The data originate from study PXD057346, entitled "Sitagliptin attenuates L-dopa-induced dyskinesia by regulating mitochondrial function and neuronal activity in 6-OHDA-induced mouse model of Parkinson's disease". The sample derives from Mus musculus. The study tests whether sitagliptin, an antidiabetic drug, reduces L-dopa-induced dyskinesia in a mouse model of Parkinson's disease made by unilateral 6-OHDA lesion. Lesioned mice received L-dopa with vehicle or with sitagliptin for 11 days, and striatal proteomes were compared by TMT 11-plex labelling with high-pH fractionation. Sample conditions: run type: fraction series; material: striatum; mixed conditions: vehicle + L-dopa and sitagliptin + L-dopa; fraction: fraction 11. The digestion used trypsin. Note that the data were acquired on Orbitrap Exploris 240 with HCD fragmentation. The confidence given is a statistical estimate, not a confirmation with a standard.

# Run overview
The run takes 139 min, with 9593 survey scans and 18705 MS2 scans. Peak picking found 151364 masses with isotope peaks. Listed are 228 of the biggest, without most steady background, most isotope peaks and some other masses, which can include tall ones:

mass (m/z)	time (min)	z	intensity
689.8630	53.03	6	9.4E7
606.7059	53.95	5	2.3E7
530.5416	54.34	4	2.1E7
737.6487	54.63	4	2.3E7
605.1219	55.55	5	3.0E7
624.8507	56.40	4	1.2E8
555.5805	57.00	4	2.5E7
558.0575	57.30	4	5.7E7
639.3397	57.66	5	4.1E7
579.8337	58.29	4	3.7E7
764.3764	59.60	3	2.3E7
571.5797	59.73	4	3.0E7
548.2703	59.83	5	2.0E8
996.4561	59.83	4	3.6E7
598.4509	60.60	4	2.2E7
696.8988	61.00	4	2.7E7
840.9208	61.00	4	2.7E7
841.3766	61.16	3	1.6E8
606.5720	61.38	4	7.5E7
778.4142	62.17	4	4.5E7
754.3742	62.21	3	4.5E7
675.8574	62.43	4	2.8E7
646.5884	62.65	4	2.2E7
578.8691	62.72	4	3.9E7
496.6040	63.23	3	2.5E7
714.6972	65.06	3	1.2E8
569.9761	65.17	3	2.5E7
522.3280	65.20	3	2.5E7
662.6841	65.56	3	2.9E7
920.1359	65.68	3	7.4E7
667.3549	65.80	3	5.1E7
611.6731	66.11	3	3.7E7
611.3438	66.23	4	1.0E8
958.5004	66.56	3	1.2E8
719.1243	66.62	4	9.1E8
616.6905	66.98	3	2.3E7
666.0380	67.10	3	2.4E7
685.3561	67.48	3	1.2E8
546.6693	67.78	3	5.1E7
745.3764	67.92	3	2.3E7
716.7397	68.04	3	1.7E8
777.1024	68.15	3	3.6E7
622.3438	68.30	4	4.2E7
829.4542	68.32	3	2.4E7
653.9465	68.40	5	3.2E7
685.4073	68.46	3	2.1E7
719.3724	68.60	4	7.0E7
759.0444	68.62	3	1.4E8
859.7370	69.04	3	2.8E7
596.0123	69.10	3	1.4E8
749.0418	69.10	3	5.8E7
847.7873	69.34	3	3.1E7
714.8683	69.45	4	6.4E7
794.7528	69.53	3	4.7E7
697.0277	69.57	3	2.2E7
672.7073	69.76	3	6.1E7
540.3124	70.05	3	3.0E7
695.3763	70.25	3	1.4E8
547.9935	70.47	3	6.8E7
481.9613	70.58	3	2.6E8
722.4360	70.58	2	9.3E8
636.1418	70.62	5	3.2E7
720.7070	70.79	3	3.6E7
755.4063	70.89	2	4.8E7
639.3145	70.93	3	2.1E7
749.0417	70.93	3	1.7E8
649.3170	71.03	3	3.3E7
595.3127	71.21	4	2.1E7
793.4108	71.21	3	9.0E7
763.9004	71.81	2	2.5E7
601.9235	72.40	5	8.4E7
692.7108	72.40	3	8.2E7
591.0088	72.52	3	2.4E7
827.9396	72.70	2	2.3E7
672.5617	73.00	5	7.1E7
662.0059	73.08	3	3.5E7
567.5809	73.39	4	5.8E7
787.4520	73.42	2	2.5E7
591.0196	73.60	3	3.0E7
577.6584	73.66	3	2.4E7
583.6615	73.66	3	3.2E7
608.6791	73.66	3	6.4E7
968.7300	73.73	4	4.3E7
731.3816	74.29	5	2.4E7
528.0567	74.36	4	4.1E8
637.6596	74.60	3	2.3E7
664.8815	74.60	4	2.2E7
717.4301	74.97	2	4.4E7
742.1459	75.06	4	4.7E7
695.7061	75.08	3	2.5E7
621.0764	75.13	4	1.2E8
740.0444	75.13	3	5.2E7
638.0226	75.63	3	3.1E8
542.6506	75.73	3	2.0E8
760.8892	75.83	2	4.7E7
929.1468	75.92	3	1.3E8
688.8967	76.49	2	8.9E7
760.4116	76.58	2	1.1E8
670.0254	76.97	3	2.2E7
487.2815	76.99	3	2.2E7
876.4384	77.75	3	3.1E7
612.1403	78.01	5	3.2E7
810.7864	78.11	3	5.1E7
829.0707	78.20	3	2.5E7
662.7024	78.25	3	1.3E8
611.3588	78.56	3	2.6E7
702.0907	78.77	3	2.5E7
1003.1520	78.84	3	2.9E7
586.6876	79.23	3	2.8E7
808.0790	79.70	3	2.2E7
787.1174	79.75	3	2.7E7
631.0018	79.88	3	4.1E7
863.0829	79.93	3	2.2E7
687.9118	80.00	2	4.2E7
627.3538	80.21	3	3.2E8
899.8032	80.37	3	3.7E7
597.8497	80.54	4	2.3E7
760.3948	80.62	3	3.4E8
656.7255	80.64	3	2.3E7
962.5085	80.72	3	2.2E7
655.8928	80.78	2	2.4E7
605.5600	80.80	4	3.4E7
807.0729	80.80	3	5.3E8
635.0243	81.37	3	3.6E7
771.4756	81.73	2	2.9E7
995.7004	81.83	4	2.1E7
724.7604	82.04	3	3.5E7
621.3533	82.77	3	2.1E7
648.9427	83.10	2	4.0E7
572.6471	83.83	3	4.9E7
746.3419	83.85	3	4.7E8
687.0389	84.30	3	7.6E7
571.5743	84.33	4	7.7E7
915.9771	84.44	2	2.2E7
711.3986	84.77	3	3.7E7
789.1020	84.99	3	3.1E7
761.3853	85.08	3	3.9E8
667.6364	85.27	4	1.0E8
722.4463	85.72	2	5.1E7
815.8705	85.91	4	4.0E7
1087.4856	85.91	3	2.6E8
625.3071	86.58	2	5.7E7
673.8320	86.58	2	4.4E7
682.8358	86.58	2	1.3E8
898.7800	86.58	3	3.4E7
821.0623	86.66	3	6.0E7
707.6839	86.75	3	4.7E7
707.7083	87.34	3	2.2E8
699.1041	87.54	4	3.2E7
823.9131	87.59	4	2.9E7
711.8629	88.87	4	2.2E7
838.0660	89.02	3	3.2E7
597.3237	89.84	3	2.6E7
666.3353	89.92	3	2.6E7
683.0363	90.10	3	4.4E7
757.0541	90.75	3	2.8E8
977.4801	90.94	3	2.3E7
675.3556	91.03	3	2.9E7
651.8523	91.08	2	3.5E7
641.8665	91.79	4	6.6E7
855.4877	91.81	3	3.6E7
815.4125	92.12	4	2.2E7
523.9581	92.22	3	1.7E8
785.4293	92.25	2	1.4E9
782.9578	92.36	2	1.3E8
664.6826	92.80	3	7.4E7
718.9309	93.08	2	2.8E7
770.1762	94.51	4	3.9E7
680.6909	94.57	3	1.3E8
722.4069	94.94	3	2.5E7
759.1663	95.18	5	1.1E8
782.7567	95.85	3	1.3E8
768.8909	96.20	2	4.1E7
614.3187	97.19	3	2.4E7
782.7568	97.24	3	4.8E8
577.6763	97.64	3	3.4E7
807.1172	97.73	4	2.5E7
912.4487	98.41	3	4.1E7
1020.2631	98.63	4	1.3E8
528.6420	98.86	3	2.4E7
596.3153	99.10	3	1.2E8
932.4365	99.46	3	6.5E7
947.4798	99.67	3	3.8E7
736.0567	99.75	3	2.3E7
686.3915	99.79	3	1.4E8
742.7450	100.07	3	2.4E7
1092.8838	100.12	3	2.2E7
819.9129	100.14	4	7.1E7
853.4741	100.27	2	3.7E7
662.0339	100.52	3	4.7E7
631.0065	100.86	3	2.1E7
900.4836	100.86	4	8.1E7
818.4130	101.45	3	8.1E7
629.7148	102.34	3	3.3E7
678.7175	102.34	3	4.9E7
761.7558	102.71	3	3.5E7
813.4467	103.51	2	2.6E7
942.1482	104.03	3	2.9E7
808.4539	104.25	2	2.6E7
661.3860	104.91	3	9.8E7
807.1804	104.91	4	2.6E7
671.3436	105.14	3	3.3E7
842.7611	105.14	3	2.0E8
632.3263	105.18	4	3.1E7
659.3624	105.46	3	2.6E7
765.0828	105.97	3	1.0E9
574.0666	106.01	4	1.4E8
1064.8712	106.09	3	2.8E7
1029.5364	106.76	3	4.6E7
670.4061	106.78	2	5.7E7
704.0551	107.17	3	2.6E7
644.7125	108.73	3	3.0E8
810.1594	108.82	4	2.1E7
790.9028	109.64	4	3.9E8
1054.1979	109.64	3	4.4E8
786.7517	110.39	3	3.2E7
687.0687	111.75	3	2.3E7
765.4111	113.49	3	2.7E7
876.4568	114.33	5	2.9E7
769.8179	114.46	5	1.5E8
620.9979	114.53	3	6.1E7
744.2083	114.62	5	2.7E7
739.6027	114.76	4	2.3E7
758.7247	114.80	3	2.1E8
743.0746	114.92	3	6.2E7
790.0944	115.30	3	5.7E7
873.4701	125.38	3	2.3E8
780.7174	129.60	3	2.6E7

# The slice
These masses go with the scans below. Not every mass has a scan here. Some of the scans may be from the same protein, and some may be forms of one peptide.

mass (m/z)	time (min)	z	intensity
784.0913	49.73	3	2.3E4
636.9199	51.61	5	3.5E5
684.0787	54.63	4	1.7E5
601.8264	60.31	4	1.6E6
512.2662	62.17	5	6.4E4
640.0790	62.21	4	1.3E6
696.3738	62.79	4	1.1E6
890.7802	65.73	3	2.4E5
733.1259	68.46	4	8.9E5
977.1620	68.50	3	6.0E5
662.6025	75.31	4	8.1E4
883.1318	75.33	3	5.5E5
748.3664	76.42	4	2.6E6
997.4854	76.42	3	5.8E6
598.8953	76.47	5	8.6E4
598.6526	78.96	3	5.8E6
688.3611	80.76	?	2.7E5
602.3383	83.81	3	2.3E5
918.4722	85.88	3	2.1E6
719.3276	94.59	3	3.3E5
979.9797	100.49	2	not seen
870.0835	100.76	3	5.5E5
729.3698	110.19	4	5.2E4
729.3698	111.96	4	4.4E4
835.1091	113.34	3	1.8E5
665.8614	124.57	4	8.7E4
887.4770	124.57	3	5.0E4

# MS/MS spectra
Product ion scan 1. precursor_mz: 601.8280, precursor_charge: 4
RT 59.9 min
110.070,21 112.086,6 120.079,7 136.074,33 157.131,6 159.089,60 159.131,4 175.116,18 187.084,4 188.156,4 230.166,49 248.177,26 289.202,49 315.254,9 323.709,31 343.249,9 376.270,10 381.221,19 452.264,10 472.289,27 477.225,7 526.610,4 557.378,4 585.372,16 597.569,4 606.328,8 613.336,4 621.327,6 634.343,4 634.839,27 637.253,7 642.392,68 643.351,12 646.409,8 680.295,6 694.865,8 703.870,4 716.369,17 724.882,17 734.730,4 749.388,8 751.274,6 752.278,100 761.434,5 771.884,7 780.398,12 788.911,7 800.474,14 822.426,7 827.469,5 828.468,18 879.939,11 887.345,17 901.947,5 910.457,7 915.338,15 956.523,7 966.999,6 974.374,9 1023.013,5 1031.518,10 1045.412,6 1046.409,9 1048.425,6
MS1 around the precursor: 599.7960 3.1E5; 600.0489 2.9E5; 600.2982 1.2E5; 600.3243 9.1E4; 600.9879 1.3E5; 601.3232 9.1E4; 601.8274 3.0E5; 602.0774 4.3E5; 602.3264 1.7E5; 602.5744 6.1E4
Peaks accounted for: {"642.39": "b4", "159.09": "W immonium", "230.17": "whole tag", "136.07": "Y immonium", "323.71": "y3^2+", "634.84": "y9-NH3^2+", "472.29": "b2", "381.22": "y4^2+", "828.47": "b5", "175.12": "y1", "724.88": "y10^2+", "716.37": "y10-NH3^2+", "585.37": "b3", "800.47": "a5", "780.40": "y11-NH3^2+", "643.35": "y9^2+", "879.94": "b13^2+", "1031.52": "y15^2+", "343.25": "b1", "315.25": "a1", "606.33": "y8-NH3^2+", "646.41": "y3", "956.52": "b6", "822.43": "b12^2+", "910.46": "y13^2+", "788.91": "y11^2+", "967.00": "y14^2+", "112.09": "R-NH3 immonium", "1023.01": "y15-NH3^2+", "761.43": "y4", "901.95": "y13-NH3^2+", "557.38": "a3", "597.57": "precursor-NH3^4+", "634.34": "y9-H2O^2+"}
Proposed peptide: (+229.16)-IELGWQYGPVRDDNK(+229.16)R - confident

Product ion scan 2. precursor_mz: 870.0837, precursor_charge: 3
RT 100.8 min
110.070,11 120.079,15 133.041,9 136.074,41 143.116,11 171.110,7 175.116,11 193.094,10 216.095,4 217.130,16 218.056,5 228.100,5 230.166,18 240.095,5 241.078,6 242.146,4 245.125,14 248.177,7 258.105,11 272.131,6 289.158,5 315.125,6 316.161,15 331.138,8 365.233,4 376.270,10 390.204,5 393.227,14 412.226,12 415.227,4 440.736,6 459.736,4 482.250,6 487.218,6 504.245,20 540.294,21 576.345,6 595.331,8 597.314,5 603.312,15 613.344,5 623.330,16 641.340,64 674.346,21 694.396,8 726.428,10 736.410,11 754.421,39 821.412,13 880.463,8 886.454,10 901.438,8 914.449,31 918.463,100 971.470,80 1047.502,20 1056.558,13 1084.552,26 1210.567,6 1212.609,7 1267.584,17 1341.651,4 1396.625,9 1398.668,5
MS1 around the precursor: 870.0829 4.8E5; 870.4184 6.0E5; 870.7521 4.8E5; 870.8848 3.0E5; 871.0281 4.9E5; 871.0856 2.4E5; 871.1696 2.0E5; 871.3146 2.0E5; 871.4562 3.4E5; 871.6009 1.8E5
Peaks accounted for: {"918.46": "y8", "971.47": "b6", "641.34": "b3", "136.07": "Y immonium", "754.42": "b4", "914.45": "b5", "1084.55": "b7", "540.29": "b2", "674.35": "y6", "504.25": "y4", "1047.50": "y9", "230.17": "whole tag", "1267.58": "y11", "623.33": "b3-H2O", "217.13": "int PF-CO", "316.16": "int PFA", "603.31": "y5", "120.08": "F immonium", "393.23": "b1", "245.13": "int PF", "821.41": "y7", "1056.56": "a7", "143.12": "int GL-CO", "258.11": "int QE", "175.12": "y1", "736.41": "b4-H2O", "886.45": "a5", "726.43": "a4", "133.04": "C(cam) immonium", "1396.63": "y12", "331.14": "int IC(+57.02)G", "901.44": "y8-NH3", "1212.61": "b8", "171.11": "int GL", "272.13": "y2-NH3", "1210.57": "y10", "487.22": "y4-NH3", "315.13": "int QEG", "218.06": "int C(+57.02)G", "240.10": "int QE-H2O", "289.16": "y2", "613.34": "a3", "390.20": "y3", "1398.67": "b10", "459.74": "y8^2+", "1341.65": "b9", "216.10": "int NT", "242.15": "int LQ", "365.23": "a1", "415.23": "int PFAV"}
Proposed peptide: (+229.16)-YFTIC(+57.02)GLQEGYEPFAVNTNR - confident

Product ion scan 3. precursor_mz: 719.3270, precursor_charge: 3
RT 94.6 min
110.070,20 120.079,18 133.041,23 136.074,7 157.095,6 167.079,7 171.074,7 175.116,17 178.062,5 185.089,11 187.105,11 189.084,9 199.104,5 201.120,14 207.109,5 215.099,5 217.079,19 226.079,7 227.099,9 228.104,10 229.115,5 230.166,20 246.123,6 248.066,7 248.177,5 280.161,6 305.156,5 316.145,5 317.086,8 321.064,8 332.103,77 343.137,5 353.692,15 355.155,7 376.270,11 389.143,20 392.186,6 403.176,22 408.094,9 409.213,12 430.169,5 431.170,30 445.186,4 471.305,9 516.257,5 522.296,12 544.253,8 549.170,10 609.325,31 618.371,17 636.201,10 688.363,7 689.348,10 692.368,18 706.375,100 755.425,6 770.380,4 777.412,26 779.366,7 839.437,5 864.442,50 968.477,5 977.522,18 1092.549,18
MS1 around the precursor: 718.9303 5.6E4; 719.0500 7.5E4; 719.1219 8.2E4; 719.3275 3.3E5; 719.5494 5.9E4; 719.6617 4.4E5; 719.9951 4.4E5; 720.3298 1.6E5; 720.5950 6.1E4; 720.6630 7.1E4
Peaks accounted for: {"706.38": "y6", "332.10": "b3", "864.44": "y8", "609.33": "y5", "431.17": "b4", "777.41": "y7", "133.04": "C(cam) immonium", "403.18": "a4", "389.14": "int C(+57.02)LD", "217.08": "b2", "1092.55": "y10", "977.52": "y9", "120.08": "F immonium", "175.12": "y1", "353.69": "y6^2+", "201.12": "int IS", "522.30": "y4", "409.21": "y3", "187.11": "int DV-CO", "185.09": "int PS", "549.17": "int C(+57.02)C(+57.02)LD", "689.35": "y6-NH3", "189.08": "a2", "408.09": "int SC(+57.02)C(+57.02)", "544.25": "b5", "321.06": "int C(+57.02)C(+57.02)", "167.08": "int PS-H2O", "248.07": "int SC(+57.02)", "688.36": "y6-H2O", "157.10": "int PS-CO", "392.19": "y3-NH3", "215.10": "int DV", "229.12": "int LD", "516.26": "a5", "305.16": "y2-NH3", "316.15": "int DLS"}
Proposed peptide: TDDVISC(+57.02)C(+57.02)LDLSAPSISFR - confident

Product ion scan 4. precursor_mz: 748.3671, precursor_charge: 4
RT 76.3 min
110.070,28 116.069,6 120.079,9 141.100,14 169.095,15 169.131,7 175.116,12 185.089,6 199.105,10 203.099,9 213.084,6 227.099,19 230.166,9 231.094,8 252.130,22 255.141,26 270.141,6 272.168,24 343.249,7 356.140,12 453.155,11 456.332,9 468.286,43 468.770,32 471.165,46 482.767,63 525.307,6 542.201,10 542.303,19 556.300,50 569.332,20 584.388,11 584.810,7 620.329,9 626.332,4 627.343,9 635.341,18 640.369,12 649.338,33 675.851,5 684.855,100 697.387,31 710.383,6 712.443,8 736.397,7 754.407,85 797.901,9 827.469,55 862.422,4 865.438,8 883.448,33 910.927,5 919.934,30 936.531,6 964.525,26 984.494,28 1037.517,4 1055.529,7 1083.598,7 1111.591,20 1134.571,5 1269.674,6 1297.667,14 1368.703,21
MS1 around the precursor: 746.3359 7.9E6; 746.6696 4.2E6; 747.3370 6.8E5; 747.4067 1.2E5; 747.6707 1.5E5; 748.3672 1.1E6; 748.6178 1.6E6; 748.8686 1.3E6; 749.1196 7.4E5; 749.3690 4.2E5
Peaks accounted for: {"684.86": "b9^2+", "754.41": "y8", "482.77": "b6^2+", "827.47": "b5", "556.30": "b7^2+", "471.17": "int PEED", "468.29": "y4", "649.34": "b8^2+", "883.45": "y9", "697.39": "y7", "919.93": "b13^2+", "984.49": "y10", "110.07": "H immonium", "964.53": "b6", "255.14": "y2-NH3", "272.17": "y2", "252.13": "int PAT-H2O", "1368.70": "b9", "1111.59": "b7", "569.33": "y5", "227.10": "int PE", "169.10": "int AP", "1297.67": "b8", "141.10": "int AP-CO", "356.14": "int PEE", "175.12": "y1", "640.37": "y6", "584.39": "b3", "199.11": "int TP", "797.90": "b11^2+", "230.17": "whole tag", "203.10": "int TE-CO", "456.33": "b2", "120.08": "F immonium", "231.09": "int TE", "712.44": "b4", "865.44": "y9-H2O", "343.25": "b1", "1083.60": "a7", "1055.53": "y11", "736.40": "y8-H2O", "213.08": "int DP", "270.14": "int PAT", "936.53": "a6", "1269.67": "a8", "185.09": "int DP-CO", "675.85": "b9-H2O^2+", "1134.57": "y12-H2O", "910.93": "b13-H2O^2+", "1037.52": "y11-H2O", "862.42": "b12^2+"}
Proposed peptide: (+229.16)-LIQQDHFWAPEEDPATEGGATPVPR - confident

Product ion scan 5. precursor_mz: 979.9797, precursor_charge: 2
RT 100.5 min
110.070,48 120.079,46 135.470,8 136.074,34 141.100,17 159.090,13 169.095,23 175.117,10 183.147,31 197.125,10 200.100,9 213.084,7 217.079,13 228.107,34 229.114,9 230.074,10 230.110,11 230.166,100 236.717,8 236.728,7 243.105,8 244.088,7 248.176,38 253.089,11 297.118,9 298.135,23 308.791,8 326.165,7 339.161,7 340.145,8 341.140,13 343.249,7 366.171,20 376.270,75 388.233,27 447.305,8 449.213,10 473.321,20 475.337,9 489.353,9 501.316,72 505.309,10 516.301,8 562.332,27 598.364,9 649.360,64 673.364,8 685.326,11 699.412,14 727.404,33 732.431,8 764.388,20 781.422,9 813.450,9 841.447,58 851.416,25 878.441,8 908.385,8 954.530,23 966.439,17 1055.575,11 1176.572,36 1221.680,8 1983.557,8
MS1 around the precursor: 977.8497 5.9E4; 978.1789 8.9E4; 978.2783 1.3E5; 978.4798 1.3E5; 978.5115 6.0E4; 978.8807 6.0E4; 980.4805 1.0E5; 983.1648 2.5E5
Peaks accounted for: no assignments
Proposed peptide: no peptide assigned

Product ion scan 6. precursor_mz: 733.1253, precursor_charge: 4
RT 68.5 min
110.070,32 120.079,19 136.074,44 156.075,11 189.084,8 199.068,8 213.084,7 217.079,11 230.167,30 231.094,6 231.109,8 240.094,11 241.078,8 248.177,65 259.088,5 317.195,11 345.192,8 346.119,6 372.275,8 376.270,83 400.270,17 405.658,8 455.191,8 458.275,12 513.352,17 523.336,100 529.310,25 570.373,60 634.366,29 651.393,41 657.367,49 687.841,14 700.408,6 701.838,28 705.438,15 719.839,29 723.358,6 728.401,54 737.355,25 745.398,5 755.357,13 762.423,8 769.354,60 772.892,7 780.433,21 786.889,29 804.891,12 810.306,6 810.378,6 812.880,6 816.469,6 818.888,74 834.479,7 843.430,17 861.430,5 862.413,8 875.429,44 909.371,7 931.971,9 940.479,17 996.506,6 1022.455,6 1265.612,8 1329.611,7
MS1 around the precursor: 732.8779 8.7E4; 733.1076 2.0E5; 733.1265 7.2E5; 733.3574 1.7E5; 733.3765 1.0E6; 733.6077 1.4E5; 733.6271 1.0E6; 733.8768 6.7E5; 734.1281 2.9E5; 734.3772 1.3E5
Peaks accounted for: {"523.34": "y2", "376.27": "y1", "818.89": "b14^2+", "769.35": "b13^2+", "728.40": "b5", "657.37": "b4", "875.43": "b15^2+", "651.39": "y3", "110.07": "H immonium", "230.17": "whole tag", "634.37": "y3-NH3", "529.31": "b3", "780.43": "y4", "120.08": "F immonium", "940.48": "b7", "458.28": "b2", "217.08": "int SE", "317.20": "a1", "931.97": "b16^2+", "241.08": "int EE-H2O", "762.42": "y4-H2O", "189.08": "int SE-CO", "199.07": "int SE-H2O", "345.19": "b1", "1265.61": "b11-CH4SO", "1329.61": "b11", "213.08": "int PD", "346.12": "int SEE", "996.51": "y6", "231.09": "int EE-CO", "700.41": "a5", "810.38": "b14-NH3^2+", "259.09": "int EE"}
Proposed peptide: (+229.16)-DLAQAPDM(+15.99)QGGHAVLIASEEQFK(+229.16) - confident

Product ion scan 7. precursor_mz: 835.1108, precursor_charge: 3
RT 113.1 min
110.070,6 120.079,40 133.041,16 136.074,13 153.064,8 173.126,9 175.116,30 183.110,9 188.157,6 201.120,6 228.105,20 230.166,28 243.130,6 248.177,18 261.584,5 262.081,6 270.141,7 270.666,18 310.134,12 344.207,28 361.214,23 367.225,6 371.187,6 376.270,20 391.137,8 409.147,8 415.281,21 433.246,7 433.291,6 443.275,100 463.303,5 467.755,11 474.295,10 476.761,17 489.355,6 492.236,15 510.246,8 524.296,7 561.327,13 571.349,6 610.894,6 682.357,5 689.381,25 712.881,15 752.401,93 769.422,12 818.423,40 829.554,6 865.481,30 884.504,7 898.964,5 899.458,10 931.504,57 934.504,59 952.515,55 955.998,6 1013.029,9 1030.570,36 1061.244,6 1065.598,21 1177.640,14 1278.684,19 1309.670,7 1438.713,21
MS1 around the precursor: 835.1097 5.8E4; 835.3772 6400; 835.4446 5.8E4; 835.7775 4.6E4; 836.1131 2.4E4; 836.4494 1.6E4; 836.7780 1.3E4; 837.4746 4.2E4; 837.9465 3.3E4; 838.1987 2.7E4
Peaks accounted for: {"443.28": "b2", "752.40": "b5", "934.50": "b7-H2O", "931.50": "y8", "952.52": "b7", "120.08": "F immonium", "818.42": "y7", "1030.57": "y9", "865.48": "b6", "175.12": "y1", "344.21": "b1", "230.17": "whole tag", "689.38": "y6", "361.21": "y3", "415.28": "a2", "1065.60": "b8", "1438.71": "y12", "1278.68": "y11", "133.04": "C(cam) immonium", "1177.64": "y10", "561.33": "y5", "310.13": "int PPD", "474.30": "y4", "173.13": "int LS-CO", "183.11": "int LS-H2O", "409.15": "int C(+57.02)TF", "391.14": "int C(+57.02)TF-H2O", "510.25": "int PPDLS", "201.12": "int LS", "243.13": "int LE", "371.19": "int LEQ", "262.08": "int C(+57.02)T"}
Proposed peptide: (+229.16)-NVPPDLSIC(+57.02)TFVLEQSLSVR - confident

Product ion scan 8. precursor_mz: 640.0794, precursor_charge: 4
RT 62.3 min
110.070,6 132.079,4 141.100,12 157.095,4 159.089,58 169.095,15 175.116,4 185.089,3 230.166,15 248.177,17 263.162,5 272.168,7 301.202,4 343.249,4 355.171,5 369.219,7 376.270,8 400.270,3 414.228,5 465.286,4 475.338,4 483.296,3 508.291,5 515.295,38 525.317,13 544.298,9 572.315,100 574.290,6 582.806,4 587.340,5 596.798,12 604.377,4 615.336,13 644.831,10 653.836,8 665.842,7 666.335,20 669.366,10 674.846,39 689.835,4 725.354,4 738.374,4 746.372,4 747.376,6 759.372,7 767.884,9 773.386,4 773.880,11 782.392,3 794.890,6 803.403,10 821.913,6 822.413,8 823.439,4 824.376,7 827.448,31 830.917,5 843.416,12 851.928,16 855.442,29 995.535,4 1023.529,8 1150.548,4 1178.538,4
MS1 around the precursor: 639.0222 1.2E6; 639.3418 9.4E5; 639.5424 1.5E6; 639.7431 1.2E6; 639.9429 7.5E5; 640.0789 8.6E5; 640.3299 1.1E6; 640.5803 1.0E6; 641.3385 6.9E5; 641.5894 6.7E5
Peaks accounted for: {"572.32": "b4", "159.09": "W immonium", "674.85": "y11^2+", "515.30": "b3", "827.45": "a6", "855.44": "b6", "666.34": "y11-NH3^2+", "851.93": "y14^2+", "230.17": "whole tag", "169.10": "int PA", "525.32": "y4", "843.42": "y14-NH3^2+", "141.10": "int PA-CO", "803.40": "y13^2+", "669.37": "b5", "767.88": "y12^2+", "1023.53": "b8", "272.17": "y2", "665.84": "y11-H2O^2+", "759.37": "y12-NH3^2+", "574.29": "y9-NH3^2+", "794.89": "y13-NH3^2+", "263.16": "y4^2+", "508.29": "y4-NH3", "355.17": "int WPA", "582.81": "y9^2+", "995.54": "a8", "175.12": "y1", "343.25": "b1", "157.10": "int PS-CO", "400.27": "b2", "185.09": "int PS"}
Proposed peptide: (+229.16)-LGDGPWPAWPSPQEREPRPR - confident

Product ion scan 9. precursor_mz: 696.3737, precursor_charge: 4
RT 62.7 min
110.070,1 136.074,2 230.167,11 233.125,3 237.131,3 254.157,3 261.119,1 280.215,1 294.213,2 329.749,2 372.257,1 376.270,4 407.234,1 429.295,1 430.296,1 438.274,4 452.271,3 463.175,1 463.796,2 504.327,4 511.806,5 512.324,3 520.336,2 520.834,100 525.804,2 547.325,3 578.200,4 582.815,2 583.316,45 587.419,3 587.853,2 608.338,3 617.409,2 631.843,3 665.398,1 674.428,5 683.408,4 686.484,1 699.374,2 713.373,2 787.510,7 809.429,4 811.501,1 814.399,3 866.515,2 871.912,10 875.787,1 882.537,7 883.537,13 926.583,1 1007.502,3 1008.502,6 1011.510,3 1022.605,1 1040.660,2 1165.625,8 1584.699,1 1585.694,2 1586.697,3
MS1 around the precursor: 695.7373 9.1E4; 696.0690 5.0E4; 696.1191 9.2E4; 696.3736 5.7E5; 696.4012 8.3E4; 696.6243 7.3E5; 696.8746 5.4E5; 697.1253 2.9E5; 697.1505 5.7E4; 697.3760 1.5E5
Peaks accounted for: {"520.83": "y7^2+", "583.32": "b6^2+", "230.17": "whole tag", "871.91": "b11^2+", "1165.63": "b6", "787.51": "y5", "674.43": "y4", "504.33": "y2", "376.27": "y1", "578.20": "int PYSDD", "809.43": "y12^2+", "452.27": "b4^2+", "587.42": "b1", "254.16": "int PR", "814.40": "b10^2+", "631.84": "b7^2+", "512.32": "y7-NH3^2+", "233.13": "int PY-CO", "713.37": "b8^2+", "617.41": "y3", "136.07": "Y immonium", "463.80": "y6-NH3^2+", "1040.66": "y7", "294.21": "b1^2+", "525.80": "b5^2+", "926.58": "y6-NH3", "665.40": "int PRLGIQ", "686.48": "b2", "463.18": "int DPYS", "261.12": "int PY", "372.26": "b3^2+"}
Proposed peptide: (+229.16)-K(+229.16)VGC(+57.02)FDPYSDDPRLGIQK(+229.16) - confident

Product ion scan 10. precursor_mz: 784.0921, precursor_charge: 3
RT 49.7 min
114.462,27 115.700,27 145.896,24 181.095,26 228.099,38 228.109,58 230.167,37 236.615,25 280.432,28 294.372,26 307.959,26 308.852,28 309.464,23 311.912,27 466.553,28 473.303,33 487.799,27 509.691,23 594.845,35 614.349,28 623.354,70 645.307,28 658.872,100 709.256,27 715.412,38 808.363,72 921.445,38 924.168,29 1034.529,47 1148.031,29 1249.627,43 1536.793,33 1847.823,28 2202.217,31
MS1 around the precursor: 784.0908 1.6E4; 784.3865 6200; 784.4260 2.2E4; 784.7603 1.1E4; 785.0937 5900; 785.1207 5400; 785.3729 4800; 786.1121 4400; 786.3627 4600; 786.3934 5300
Peaks accounted for: {"658.87": "b9^2+", "808.36": "y6", "623.35": "b8^2+", "1034.53": "y8", "1249.63": "y11", "921.45": "y7", "715.41": "b10^2+", "230.17": "whole tag", "594.85": "b7^2+", "614.35": "b8-H2O^2+", "645.31": "y5"}
Proposed peptide: (+229.16)-K(+229.16)AVSEQSGAIIYC(+57.02)PVNR - probable

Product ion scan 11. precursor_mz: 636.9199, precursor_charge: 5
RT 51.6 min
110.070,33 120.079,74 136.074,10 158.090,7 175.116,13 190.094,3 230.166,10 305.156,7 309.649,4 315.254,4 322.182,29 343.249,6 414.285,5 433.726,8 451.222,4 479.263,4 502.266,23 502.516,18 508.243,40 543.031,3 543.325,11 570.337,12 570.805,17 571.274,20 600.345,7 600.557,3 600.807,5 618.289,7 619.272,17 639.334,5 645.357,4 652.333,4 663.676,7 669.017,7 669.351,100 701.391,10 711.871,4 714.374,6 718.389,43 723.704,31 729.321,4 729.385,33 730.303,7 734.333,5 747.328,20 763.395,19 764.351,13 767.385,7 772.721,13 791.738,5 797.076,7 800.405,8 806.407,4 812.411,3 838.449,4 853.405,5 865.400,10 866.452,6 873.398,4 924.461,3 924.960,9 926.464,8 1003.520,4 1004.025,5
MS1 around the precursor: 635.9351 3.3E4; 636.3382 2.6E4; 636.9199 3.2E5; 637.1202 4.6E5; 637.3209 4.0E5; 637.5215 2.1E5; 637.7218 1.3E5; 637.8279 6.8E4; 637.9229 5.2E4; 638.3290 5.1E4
Peaks accounted for: {"669.35": "b14^3+", "120.08": "F immonium", "718.39": "b9^2+", "508.24": "y4", "110.07": "H immonium", "729.39": "b5", "723.70": "b15^3+", "322.18": "y2", "747.33": "y6-NH3", "619.27": "y5-NH3", "772.72": "b16^3+", "764.35": "y6", "175.12": "y1", "570.34": "int PK(+229.16)D", "543.33": "b3", "136.07": "Y immonium", "230.17": "whole tag", "701.39": "a5", "865.40": "y7", "433.73": "b6^2+", "600.35": "b4", "730.30": "y12-NH3^2+", "158.09": "y1-NH3", "305.16": "y2-NH3", "618.29": "y5-H2O", "343.25": "b1", "1004.03": "b14^2+ isotope", "414.29": "b2", "451.22": "y3", "315.25": "a1", "309.65": "y5-H2O^2+", "1003.52": "b14^2+", "873.40": "y14^2+", "806.41": "b17^3+", "479.26": "b9^3+"}
Proposed peptide: (+229.16)-IAEGEHPK(+229.16)DIREGDYFTQQGEFR - confident

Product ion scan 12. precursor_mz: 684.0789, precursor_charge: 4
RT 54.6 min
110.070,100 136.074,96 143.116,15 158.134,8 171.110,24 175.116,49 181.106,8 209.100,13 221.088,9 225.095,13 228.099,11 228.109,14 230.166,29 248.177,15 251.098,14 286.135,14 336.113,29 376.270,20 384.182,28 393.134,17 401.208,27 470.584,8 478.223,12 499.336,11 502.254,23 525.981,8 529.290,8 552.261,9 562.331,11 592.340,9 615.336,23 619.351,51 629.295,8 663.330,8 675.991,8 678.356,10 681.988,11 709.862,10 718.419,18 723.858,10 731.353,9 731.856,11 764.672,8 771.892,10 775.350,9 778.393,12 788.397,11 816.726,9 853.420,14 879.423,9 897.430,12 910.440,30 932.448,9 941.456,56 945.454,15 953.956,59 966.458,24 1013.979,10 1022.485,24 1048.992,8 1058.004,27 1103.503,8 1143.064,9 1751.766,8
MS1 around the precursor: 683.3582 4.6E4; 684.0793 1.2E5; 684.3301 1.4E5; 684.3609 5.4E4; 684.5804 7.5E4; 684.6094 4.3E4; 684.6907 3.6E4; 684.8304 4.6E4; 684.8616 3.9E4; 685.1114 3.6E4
Peaks accounted for: {"110.07": "H immonium", "136.07": "Y immonium", "953.96": "y13^2+", "941.46": "y7", "175.12": "y1", "910.44": "y12^2+", "336.11": "int GDY", "230.17": "whole tag", "384.18": "y3-NH3", "1058.00": "y15^2+", "401.21": "y3", "1022.49": "y14^2+", "171.11": "b2", "502.25": "y4", "615.34": "y5", "393.13": "int GDYG", "143.12": "a2", "853.42": "y11^2+", "286.14": "b3", "209.10": "int AH", "225.10": "int HS", "778.39": "y6", "681.99": "y14^3+", "1013.98": "y14-NH3^2+", "771.89": "y10^2+", "816.73": "y18^3+", "1143.06": "y17^2+", "221.09": "int YG", "181.11": "int AH-CO", "1048.99": "y15-H2O^2+"}
Proposed peptide: IGDYGLAHSNYK(+229.16)EDYYLTPER - confident

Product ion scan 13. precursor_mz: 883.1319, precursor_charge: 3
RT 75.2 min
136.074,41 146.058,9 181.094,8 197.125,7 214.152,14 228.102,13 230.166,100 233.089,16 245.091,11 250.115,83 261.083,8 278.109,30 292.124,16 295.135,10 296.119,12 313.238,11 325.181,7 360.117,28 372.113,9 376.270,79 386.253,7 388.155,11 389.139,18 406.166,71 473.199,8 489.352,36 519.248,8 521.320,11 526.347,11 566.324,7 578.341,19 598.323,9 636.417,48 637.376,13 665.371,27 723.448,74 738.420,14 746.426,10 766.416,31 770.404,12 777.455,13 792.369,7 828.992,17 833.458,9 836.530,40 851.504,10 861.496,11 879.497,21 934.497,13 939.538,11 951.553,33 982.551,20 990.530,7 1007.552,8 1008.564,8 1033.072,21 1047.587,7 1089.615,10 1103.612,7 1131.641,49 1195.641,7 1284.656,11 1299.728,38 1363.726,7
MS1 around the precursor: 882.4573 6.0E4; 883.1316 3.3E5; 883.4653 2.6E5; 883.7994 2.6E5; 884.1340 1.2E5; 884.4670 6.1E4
Peaks accounted for: {"230.17": "whole tag", "250.12": "a2", "376.27": "y1", "723.45": "y4", "406.17": "b3", "1131.64": "y8-CH4SO", "636.42": "y3", "136.07": "Y immonium", "836.53": "y5", "1299.73": "y10-CH4SO", "489.35": "y2", "951.55": "y6", "278.11": "b2", "360.12": "int PM(+15.99)D", "665.37": "int SGYK(+229.16)", "578.34": "int GYK(+229.16)", "389.14": "b3-NH3", "292.12": "int YQ", "245.09": "int PM(+15.99)", "521.32": "int YK(+229.16)", "526.35": "int K(+229.16)PA", "388.16": "b3-H2O", "1284.66": "b9", "598.32": "y8^2+", "473.20": "int PM(+15.99)DL", "261.08": "b2-NH3", "519.25": "b4", "1195.64": "y8", "1363.73": "y10", "566.32": "y8-CH4SO^2+"}
Proposed peptide: NYQLTSGYK(+229.16)PAPM(+15.99)DLSFIK(+229.16) - confident

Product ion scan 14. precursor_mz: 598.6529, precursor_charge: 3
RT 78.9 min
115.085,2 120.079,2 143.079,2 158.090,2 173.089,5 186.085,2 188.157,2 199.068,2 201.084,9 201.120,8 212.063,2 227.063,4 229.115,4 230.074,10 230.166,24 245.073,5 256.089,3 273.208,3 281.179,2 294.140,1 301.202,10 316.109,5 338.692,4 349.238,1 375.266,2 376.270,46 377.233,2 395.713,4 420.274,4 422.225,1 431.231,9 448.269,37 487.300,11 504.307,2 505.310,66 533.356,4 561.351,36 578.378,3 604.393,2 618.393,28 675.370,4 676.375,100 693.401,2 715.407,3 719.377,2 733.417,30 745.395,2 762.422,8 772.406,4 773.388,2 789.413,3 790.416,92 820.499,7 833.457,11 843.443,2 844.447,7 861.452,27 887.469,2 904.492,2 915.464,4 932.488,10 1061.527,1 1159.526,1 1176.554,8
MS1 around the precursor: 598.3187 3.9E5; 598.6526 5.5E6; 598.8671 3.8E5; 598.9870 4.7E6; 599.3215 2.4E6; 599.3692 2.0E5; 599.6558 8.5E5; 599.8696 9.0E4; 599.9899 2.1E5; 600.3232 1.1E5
Peaks accounted for: {"676.38": "b4", "790.42": "b5", "505.31": "y2", "376.27": "y1", "448.27": "b2", "561.35": "b3", "733.42": "y4", "618.39": "y3", "861.45": "b6", "230.17": "whole tag", "833.46": "a6", "487.30": "y2-H2O", "230.07": "int DN", "932.49": "b7", "301.20": "b1", "201.08": "int AE", "762.42": "a5", "1176.55": "b9", "201.12": "int LD-CO", "844.45": "y5-H2O", "316.11": "int AED", "173.09": "int AE-CO", "245.07": "int ED", "420.27": "a2", "227.06": "int ED-H2O", "772.41": "b5-H2O", "533.36": "a3", "915.46": "b7-NH3", "229.12": "int LD", "715.41": "y4-H2O", "273.21": "a1", "143.08": "int AA", "843.44": "b6-H2O", "773.39": "b5-NH3", "158.09": "int NA-CO", "120.08": "F immonium", "115.09": "int AA-CO", "904.49": "a7", "186.09": "int NA", "1061.53": "b8", "1159.53": "b9-NH3"}
Proposed peptide: (+229.16)-AFLDNAAEDLEK(+229.16) - confident

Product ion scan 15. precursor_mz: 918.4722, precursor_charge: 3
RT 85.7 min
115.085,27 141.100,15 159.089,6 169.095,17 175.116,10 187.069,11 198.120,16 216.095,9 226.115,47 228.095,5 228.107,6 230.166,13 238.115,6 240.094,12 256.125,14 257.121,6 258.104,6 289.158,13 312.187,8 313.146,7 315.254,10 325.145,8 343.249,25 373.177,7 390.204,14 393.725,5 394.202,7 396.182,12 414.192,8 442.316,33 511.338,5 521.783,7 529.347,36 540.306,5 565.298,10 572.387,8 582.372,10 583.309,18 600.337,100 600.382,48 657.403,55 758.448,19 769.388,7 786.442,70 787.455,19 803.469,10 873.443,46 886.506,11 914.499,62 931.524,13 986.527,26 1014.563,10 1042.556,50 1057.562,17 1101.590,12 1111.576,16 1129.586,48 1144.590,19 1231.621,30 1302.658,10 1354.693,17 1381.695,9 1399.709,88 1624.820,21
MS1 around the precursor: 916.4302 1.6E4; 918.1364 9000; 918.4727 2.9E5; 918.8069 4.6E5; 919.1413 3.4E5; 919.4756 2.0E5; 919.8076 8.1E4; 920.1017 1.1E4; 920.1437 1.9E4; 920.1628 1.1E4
Peaks accounted for: {"600.34": "y6", "1399.71": "y14", "786.44": "b6", "914.50": "b7", "657.40": "b5", "1042.56": "b8", "600.38": "b4", "1129.59": "b9", "226.12": "int PQ", "873.44": "y8", "529.35": "b3", "442.32": "b2", "1231.62": "y12", "986.53": "y9", "343.25": "b1", "1624.82": "y16", "758.45": "a6", "1144.59": "y11", "583.31": "y6-NH3", "169.10": "int PA", "1057.56": "y10", "1354.69": "b11", "1111.58": "b9-H2O", "198.12": "int PQ-CO", "141.10": "int PA-CO", "390.20": "y4", "256.13": "int PAS", "230.17": "whole tag", "289.16": "y3", "240.09": "int EQ-H2O", "1101.59": "a9", "886.51": "a7", "187.07": "int GE", "175.12": "y1", "1014.56": "a8", "1302.66": "y13", "582.37": "b4-H2O", "315.25": "a1", "1381.70": "y14-H2O", "216.10": "int QS", "312.19": "int PIT", "414.19": "int PASSA", "572.39": "a4", "313.15": "int QSP", "394.20": "int PQPA", "373.18": "y4-NH3", "769.39": "y7-NH3", "238.12": "int PAS-H2O", "257.12": "int QQ", "258.10": "int EQ", "159.09": "W immonium", "511.34": "b3-H2O"}
Proposed peptide: (+229.16)-IVSAGEQQSPQPASSALSWPITGGR - confident

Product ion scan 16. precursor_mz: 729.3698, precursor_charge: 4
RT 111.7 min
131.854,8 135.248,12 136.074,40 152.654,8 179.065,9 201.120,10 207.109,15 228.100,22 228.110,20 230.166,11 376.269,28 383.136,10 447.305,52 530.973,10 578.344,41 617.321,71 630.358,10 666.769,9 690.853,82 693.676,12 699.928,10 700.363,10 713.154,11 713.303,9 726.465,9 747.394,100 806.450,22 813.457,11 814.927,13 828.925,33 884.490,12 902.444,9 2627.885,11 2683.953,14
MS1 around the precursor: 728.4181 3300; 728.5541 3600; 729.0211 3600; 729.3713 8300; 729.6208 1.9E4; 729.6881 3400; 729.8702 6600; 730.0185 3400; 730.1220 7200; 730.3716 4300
Peaks accounted for: {"747.39": "b8^2+", "690.85": "b7^2+", "617.32": "b6^2+", "447.31": "y2", "578.34": "y3", "136.07": "Y immonium", "828.93": "b9^2+", "376.27": "y1", "806.45": "y5", "230.17": "whole tag", "902.44": "b10^2+"}
Proposed peptide: (+229.16)-C(+57.02)K(+229.16)LEEDFLYM(+15.99)AYADIMAK(+229.16) - confident

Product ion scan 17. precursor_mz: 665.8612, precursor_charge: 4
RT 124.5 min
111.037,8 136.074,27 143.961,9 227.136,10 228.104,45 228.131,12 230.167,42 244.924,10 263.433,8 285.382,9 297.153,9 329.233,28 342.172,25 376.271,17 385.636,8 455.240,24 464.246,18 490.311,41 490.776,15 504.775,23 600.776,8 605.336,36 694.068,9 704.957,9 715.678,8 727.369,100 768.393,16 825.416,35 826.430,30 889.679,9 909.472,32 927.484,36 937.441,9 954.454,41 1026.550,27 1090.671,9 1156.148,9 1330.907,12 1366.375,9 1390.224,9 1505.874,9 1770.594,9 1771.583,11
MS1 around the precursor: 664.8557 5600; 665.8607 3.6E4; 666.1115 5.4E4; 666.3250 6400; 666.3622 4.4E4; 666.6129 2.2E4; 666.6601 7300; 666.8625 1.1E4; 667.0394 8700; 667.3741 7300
Peaks accounted for: {"727.37": "b5", "230.17": "whole tag", "490.31": "y2", "954.45": "y6", "605.34": "y3", "927.48": "b7", "825.42": "y5", "909.47": "b7-H2O", "826.43": "b6", "329.23": "b1", "1026.55": "b8", "136.07": "Y immonium", "342.17": "int LNN", "376.27": "y1", "768.39": "y4", "228.13": "int LN"}
Proposed peptide: (+229.16)-VPEGDVTVILNNLLEGYDNK(+229.16) - probable

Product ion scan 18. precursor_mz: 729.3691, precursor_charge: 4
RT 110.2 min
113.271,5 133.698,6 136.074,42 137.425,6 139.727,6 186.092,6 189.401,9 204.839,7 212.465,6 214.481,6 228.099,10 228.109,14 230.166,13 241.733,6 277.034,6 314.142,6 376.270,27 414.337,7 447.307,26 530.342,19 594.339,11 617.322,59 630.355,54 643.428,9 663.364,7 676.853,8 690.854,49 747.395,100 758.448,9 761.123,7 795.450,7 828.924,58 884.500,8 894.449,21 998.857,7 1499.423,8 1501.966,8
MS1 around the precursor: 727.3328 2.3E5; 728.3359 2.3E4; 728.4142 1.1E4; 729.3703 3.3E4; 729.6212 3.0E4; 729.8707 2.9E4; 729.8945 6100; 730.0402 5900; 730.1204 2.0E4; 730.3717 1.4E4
Same precursor as scan 16, but 2 min earlier. A modification may sit on another residue here, which would move the fragments between the two sites. The peaks in common include that scan's b6^2+, b7^2+, b8^2+, b9^2+, y1 and y2.
Peaks accounted for: {"747.40": "b8^2+", "617.32": "b6^2+", "828.92": "b9^2+", "690.85": "b7^2+", "136.07": "Y immonium", "376.27": "y1", "447.31": "y2", "894.45": "b10^2+", "530.34": "y3-CH4SO", "230.17": "whole tag", "594.34": "y3", "643.43": "y4-CH4SO", "758.45": "y5-CH4SO"}
Proposed peptide: (+229.16)-C(+57.02)K(+229.16)LEEDFLYMAYADIM(+15.99)AK(+229.16) - probable

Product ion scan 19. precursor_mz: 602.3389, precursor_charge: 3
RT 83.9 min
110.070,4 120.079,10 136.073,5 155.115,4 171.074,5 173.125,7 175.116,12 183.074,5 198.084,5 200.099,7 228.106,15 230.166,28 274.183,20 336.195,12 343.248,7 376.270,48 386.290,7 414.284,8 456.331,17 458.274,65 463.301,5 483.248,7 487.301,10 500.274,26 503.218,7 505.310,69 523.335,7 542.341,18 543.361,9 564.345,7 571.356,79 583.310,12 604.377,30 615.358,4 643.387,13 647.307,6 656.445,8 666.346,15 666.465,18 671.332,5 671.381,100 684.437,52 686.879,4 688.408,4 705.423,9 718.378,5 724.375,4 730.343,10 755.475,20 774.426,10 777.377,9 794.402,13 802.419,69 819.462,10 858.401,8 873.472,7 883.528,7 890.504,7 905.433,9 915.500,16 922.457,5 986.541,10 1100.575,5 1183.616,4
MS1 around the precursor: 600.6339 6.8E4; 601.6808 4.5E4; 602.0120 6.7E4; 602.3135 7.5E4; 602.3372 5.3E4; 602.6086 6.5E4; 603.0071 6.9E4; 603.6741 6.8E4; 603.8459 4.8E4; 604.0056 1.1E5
Peaks accounted for: {"671.38": "b4", "802.42": "b5", "505.31": "y2", "376.27": "y1", "604.38": "y3", "230.17": "whole tag", "542.34": "b3", "915.50": "b6", "643.39": "a4", "986.54": "b7", "774.43": "a5", "819.46": "y5", "487.30": "y2-H2O", "705.42": "y4", "414.28": "b2", "386.29": "a2", "873.47": "y6-NH3", "890.50": "y6", "1100.58": "b8", "1183.62": "b9-H2O"}
Proposed peptide: (+229.16)-ALQEMLANTVEK(+229.16) - confident

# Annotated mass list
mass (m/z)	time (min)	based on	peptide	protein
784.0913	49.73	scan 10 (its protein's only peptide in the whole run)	(+229.16)-K(+229.16)AVSEQSGAIIYC(+57.02)PVNR	Sh2d3c (rests on one peptide)
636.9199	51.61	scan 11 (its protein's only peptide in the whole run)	(+229.16)-IAEGEHPK(+229.16)DIREGDYFTQQGEFR	Stt3b (rests on one peptide)
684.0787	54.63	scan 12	IGDYGLAHSNYK(+229.16)EDYYLTPER	Lmtk3
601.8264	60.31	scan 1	(+229.16)-IELGWQYGPVRDDNK(+229.16)R	Ryr2
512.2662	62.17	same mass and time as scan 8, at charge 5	(+229.16)-LGDGPWPAWPSPQEREPRPR	Lmtk3
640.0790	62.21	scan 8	(+229.16)-LGDGPWPAWPSPQEREPRPR	Lmtk3
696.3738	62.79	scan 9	(+229.16)-K(+229.16)VGC(+57.02)FDPYSDDPRLGIQK(+229.16)	Llgl1
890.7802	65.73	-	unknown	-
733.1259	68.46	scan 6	(+229.16)-DLAQAPDM(+15.99)QGGHAVLIASEEQFK(+229.16)	Llgl1
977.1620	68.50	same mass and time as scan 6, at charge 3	(+229.16)-DLAQAPDM(+15.99)QGGHAVLIASEEQFK(+229.16)	Llgl1
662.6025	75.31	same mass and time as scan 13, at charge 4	NYQLTSGYK(+229.16)PAPM(+15.99)DLSFIK(+229.16)	Ryr2
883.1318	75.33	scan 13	NYQLTSGYK(+229.16)PAPM(+15.99)DLSFIK(+229.16)	Ryr2
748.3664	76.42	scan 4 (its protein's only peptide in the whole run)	(+229.16)-LIQQDHFWAPEEDPATEGGATPVPR	Carmil2 (rests on one peptide)
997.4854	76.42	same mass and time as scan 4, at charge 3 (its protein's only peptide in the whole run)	(+229.16)-LIQQDHFWAPEEDPATEGGATPVPR	Carmil2 (rests on one peptide)
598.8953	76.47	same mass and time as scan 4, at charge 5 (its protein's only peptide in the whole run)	(+229.16)-LIQQDHFWAPEEDPATEGGATPVPR	Carmil2 (rests on one peptide)
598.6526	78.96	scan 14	(+229.16)-AFLDNAAEDLEK(+229.16)	Ryr2
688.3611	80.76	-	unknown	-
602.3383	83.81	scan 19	(+229.16)-ALQEMLANTVEK(+229.16)	Ryr2
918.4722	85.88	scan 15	(+229.16)-IVSAGEQQSPQPASSALSWPITGGR	Llgl1
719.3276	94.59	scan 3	TDDVISC(+57.02)C(+57.02)LDLSAPSISFR	Ryr2
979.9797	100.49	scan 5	unknown	-
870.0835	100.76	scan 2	(+229.16)-YFTIC(+57.02)GLQEGYEPFAVNTNR	Ryr2
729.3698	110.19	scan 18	(+229.16)-C(+57.02)K(+229.16)LEEDFLYMAYADIM(+15.99)AK(+229.16)	Ryr2
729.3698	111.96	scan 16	(+229.16)-C(+57.02)K(+229.16)LEEDFLYM(+15.99)AYADIMAK(+229.16)	Ryr2
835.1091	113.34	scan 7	(+229.16)-NVPPDLSIC(+57.02)TFVLEQSLSVR	Ryr2
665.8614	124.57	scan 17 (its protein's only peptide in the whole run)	(+229.16)-VPEGDVTVILNNLLEGYDNK(+229.16)	Gabrg2 (rests on one peptide)
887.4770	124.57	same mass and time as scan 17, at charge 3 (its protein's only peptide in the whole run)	(+229.16)-VPEGDVTVILNNLLEGYDNK(+229.16)	Gabrg2 (rests on one peptide)

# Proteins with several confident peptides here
- Scans 1, 2, 3, 7, 13, 14, 16, 18 and 19: 8 peptides of Ryanodine receptor 2 (Ryr2, E9Q401). These scans cover residues 57-88, 751-769, 898-913, 969-987, 1226-1245, 3058-3069 and 3679-3696 of its 4966 residues.
- Scans 6, 9 and 15: 3 peptides of Lethal(2) giant larvae protein homolog 1 (Llgl1, Q80Y17). These scans cover residues 411-435, 501-518 and 811-833 of its 1036 residues.
- Scans 8 and 12: 2 peptides of non-specific serine/threonine protein kinase (Lmtk3, A0A3B2WCD2). These scans cover residues 282-302 and 986-1005 of its 1446 residues.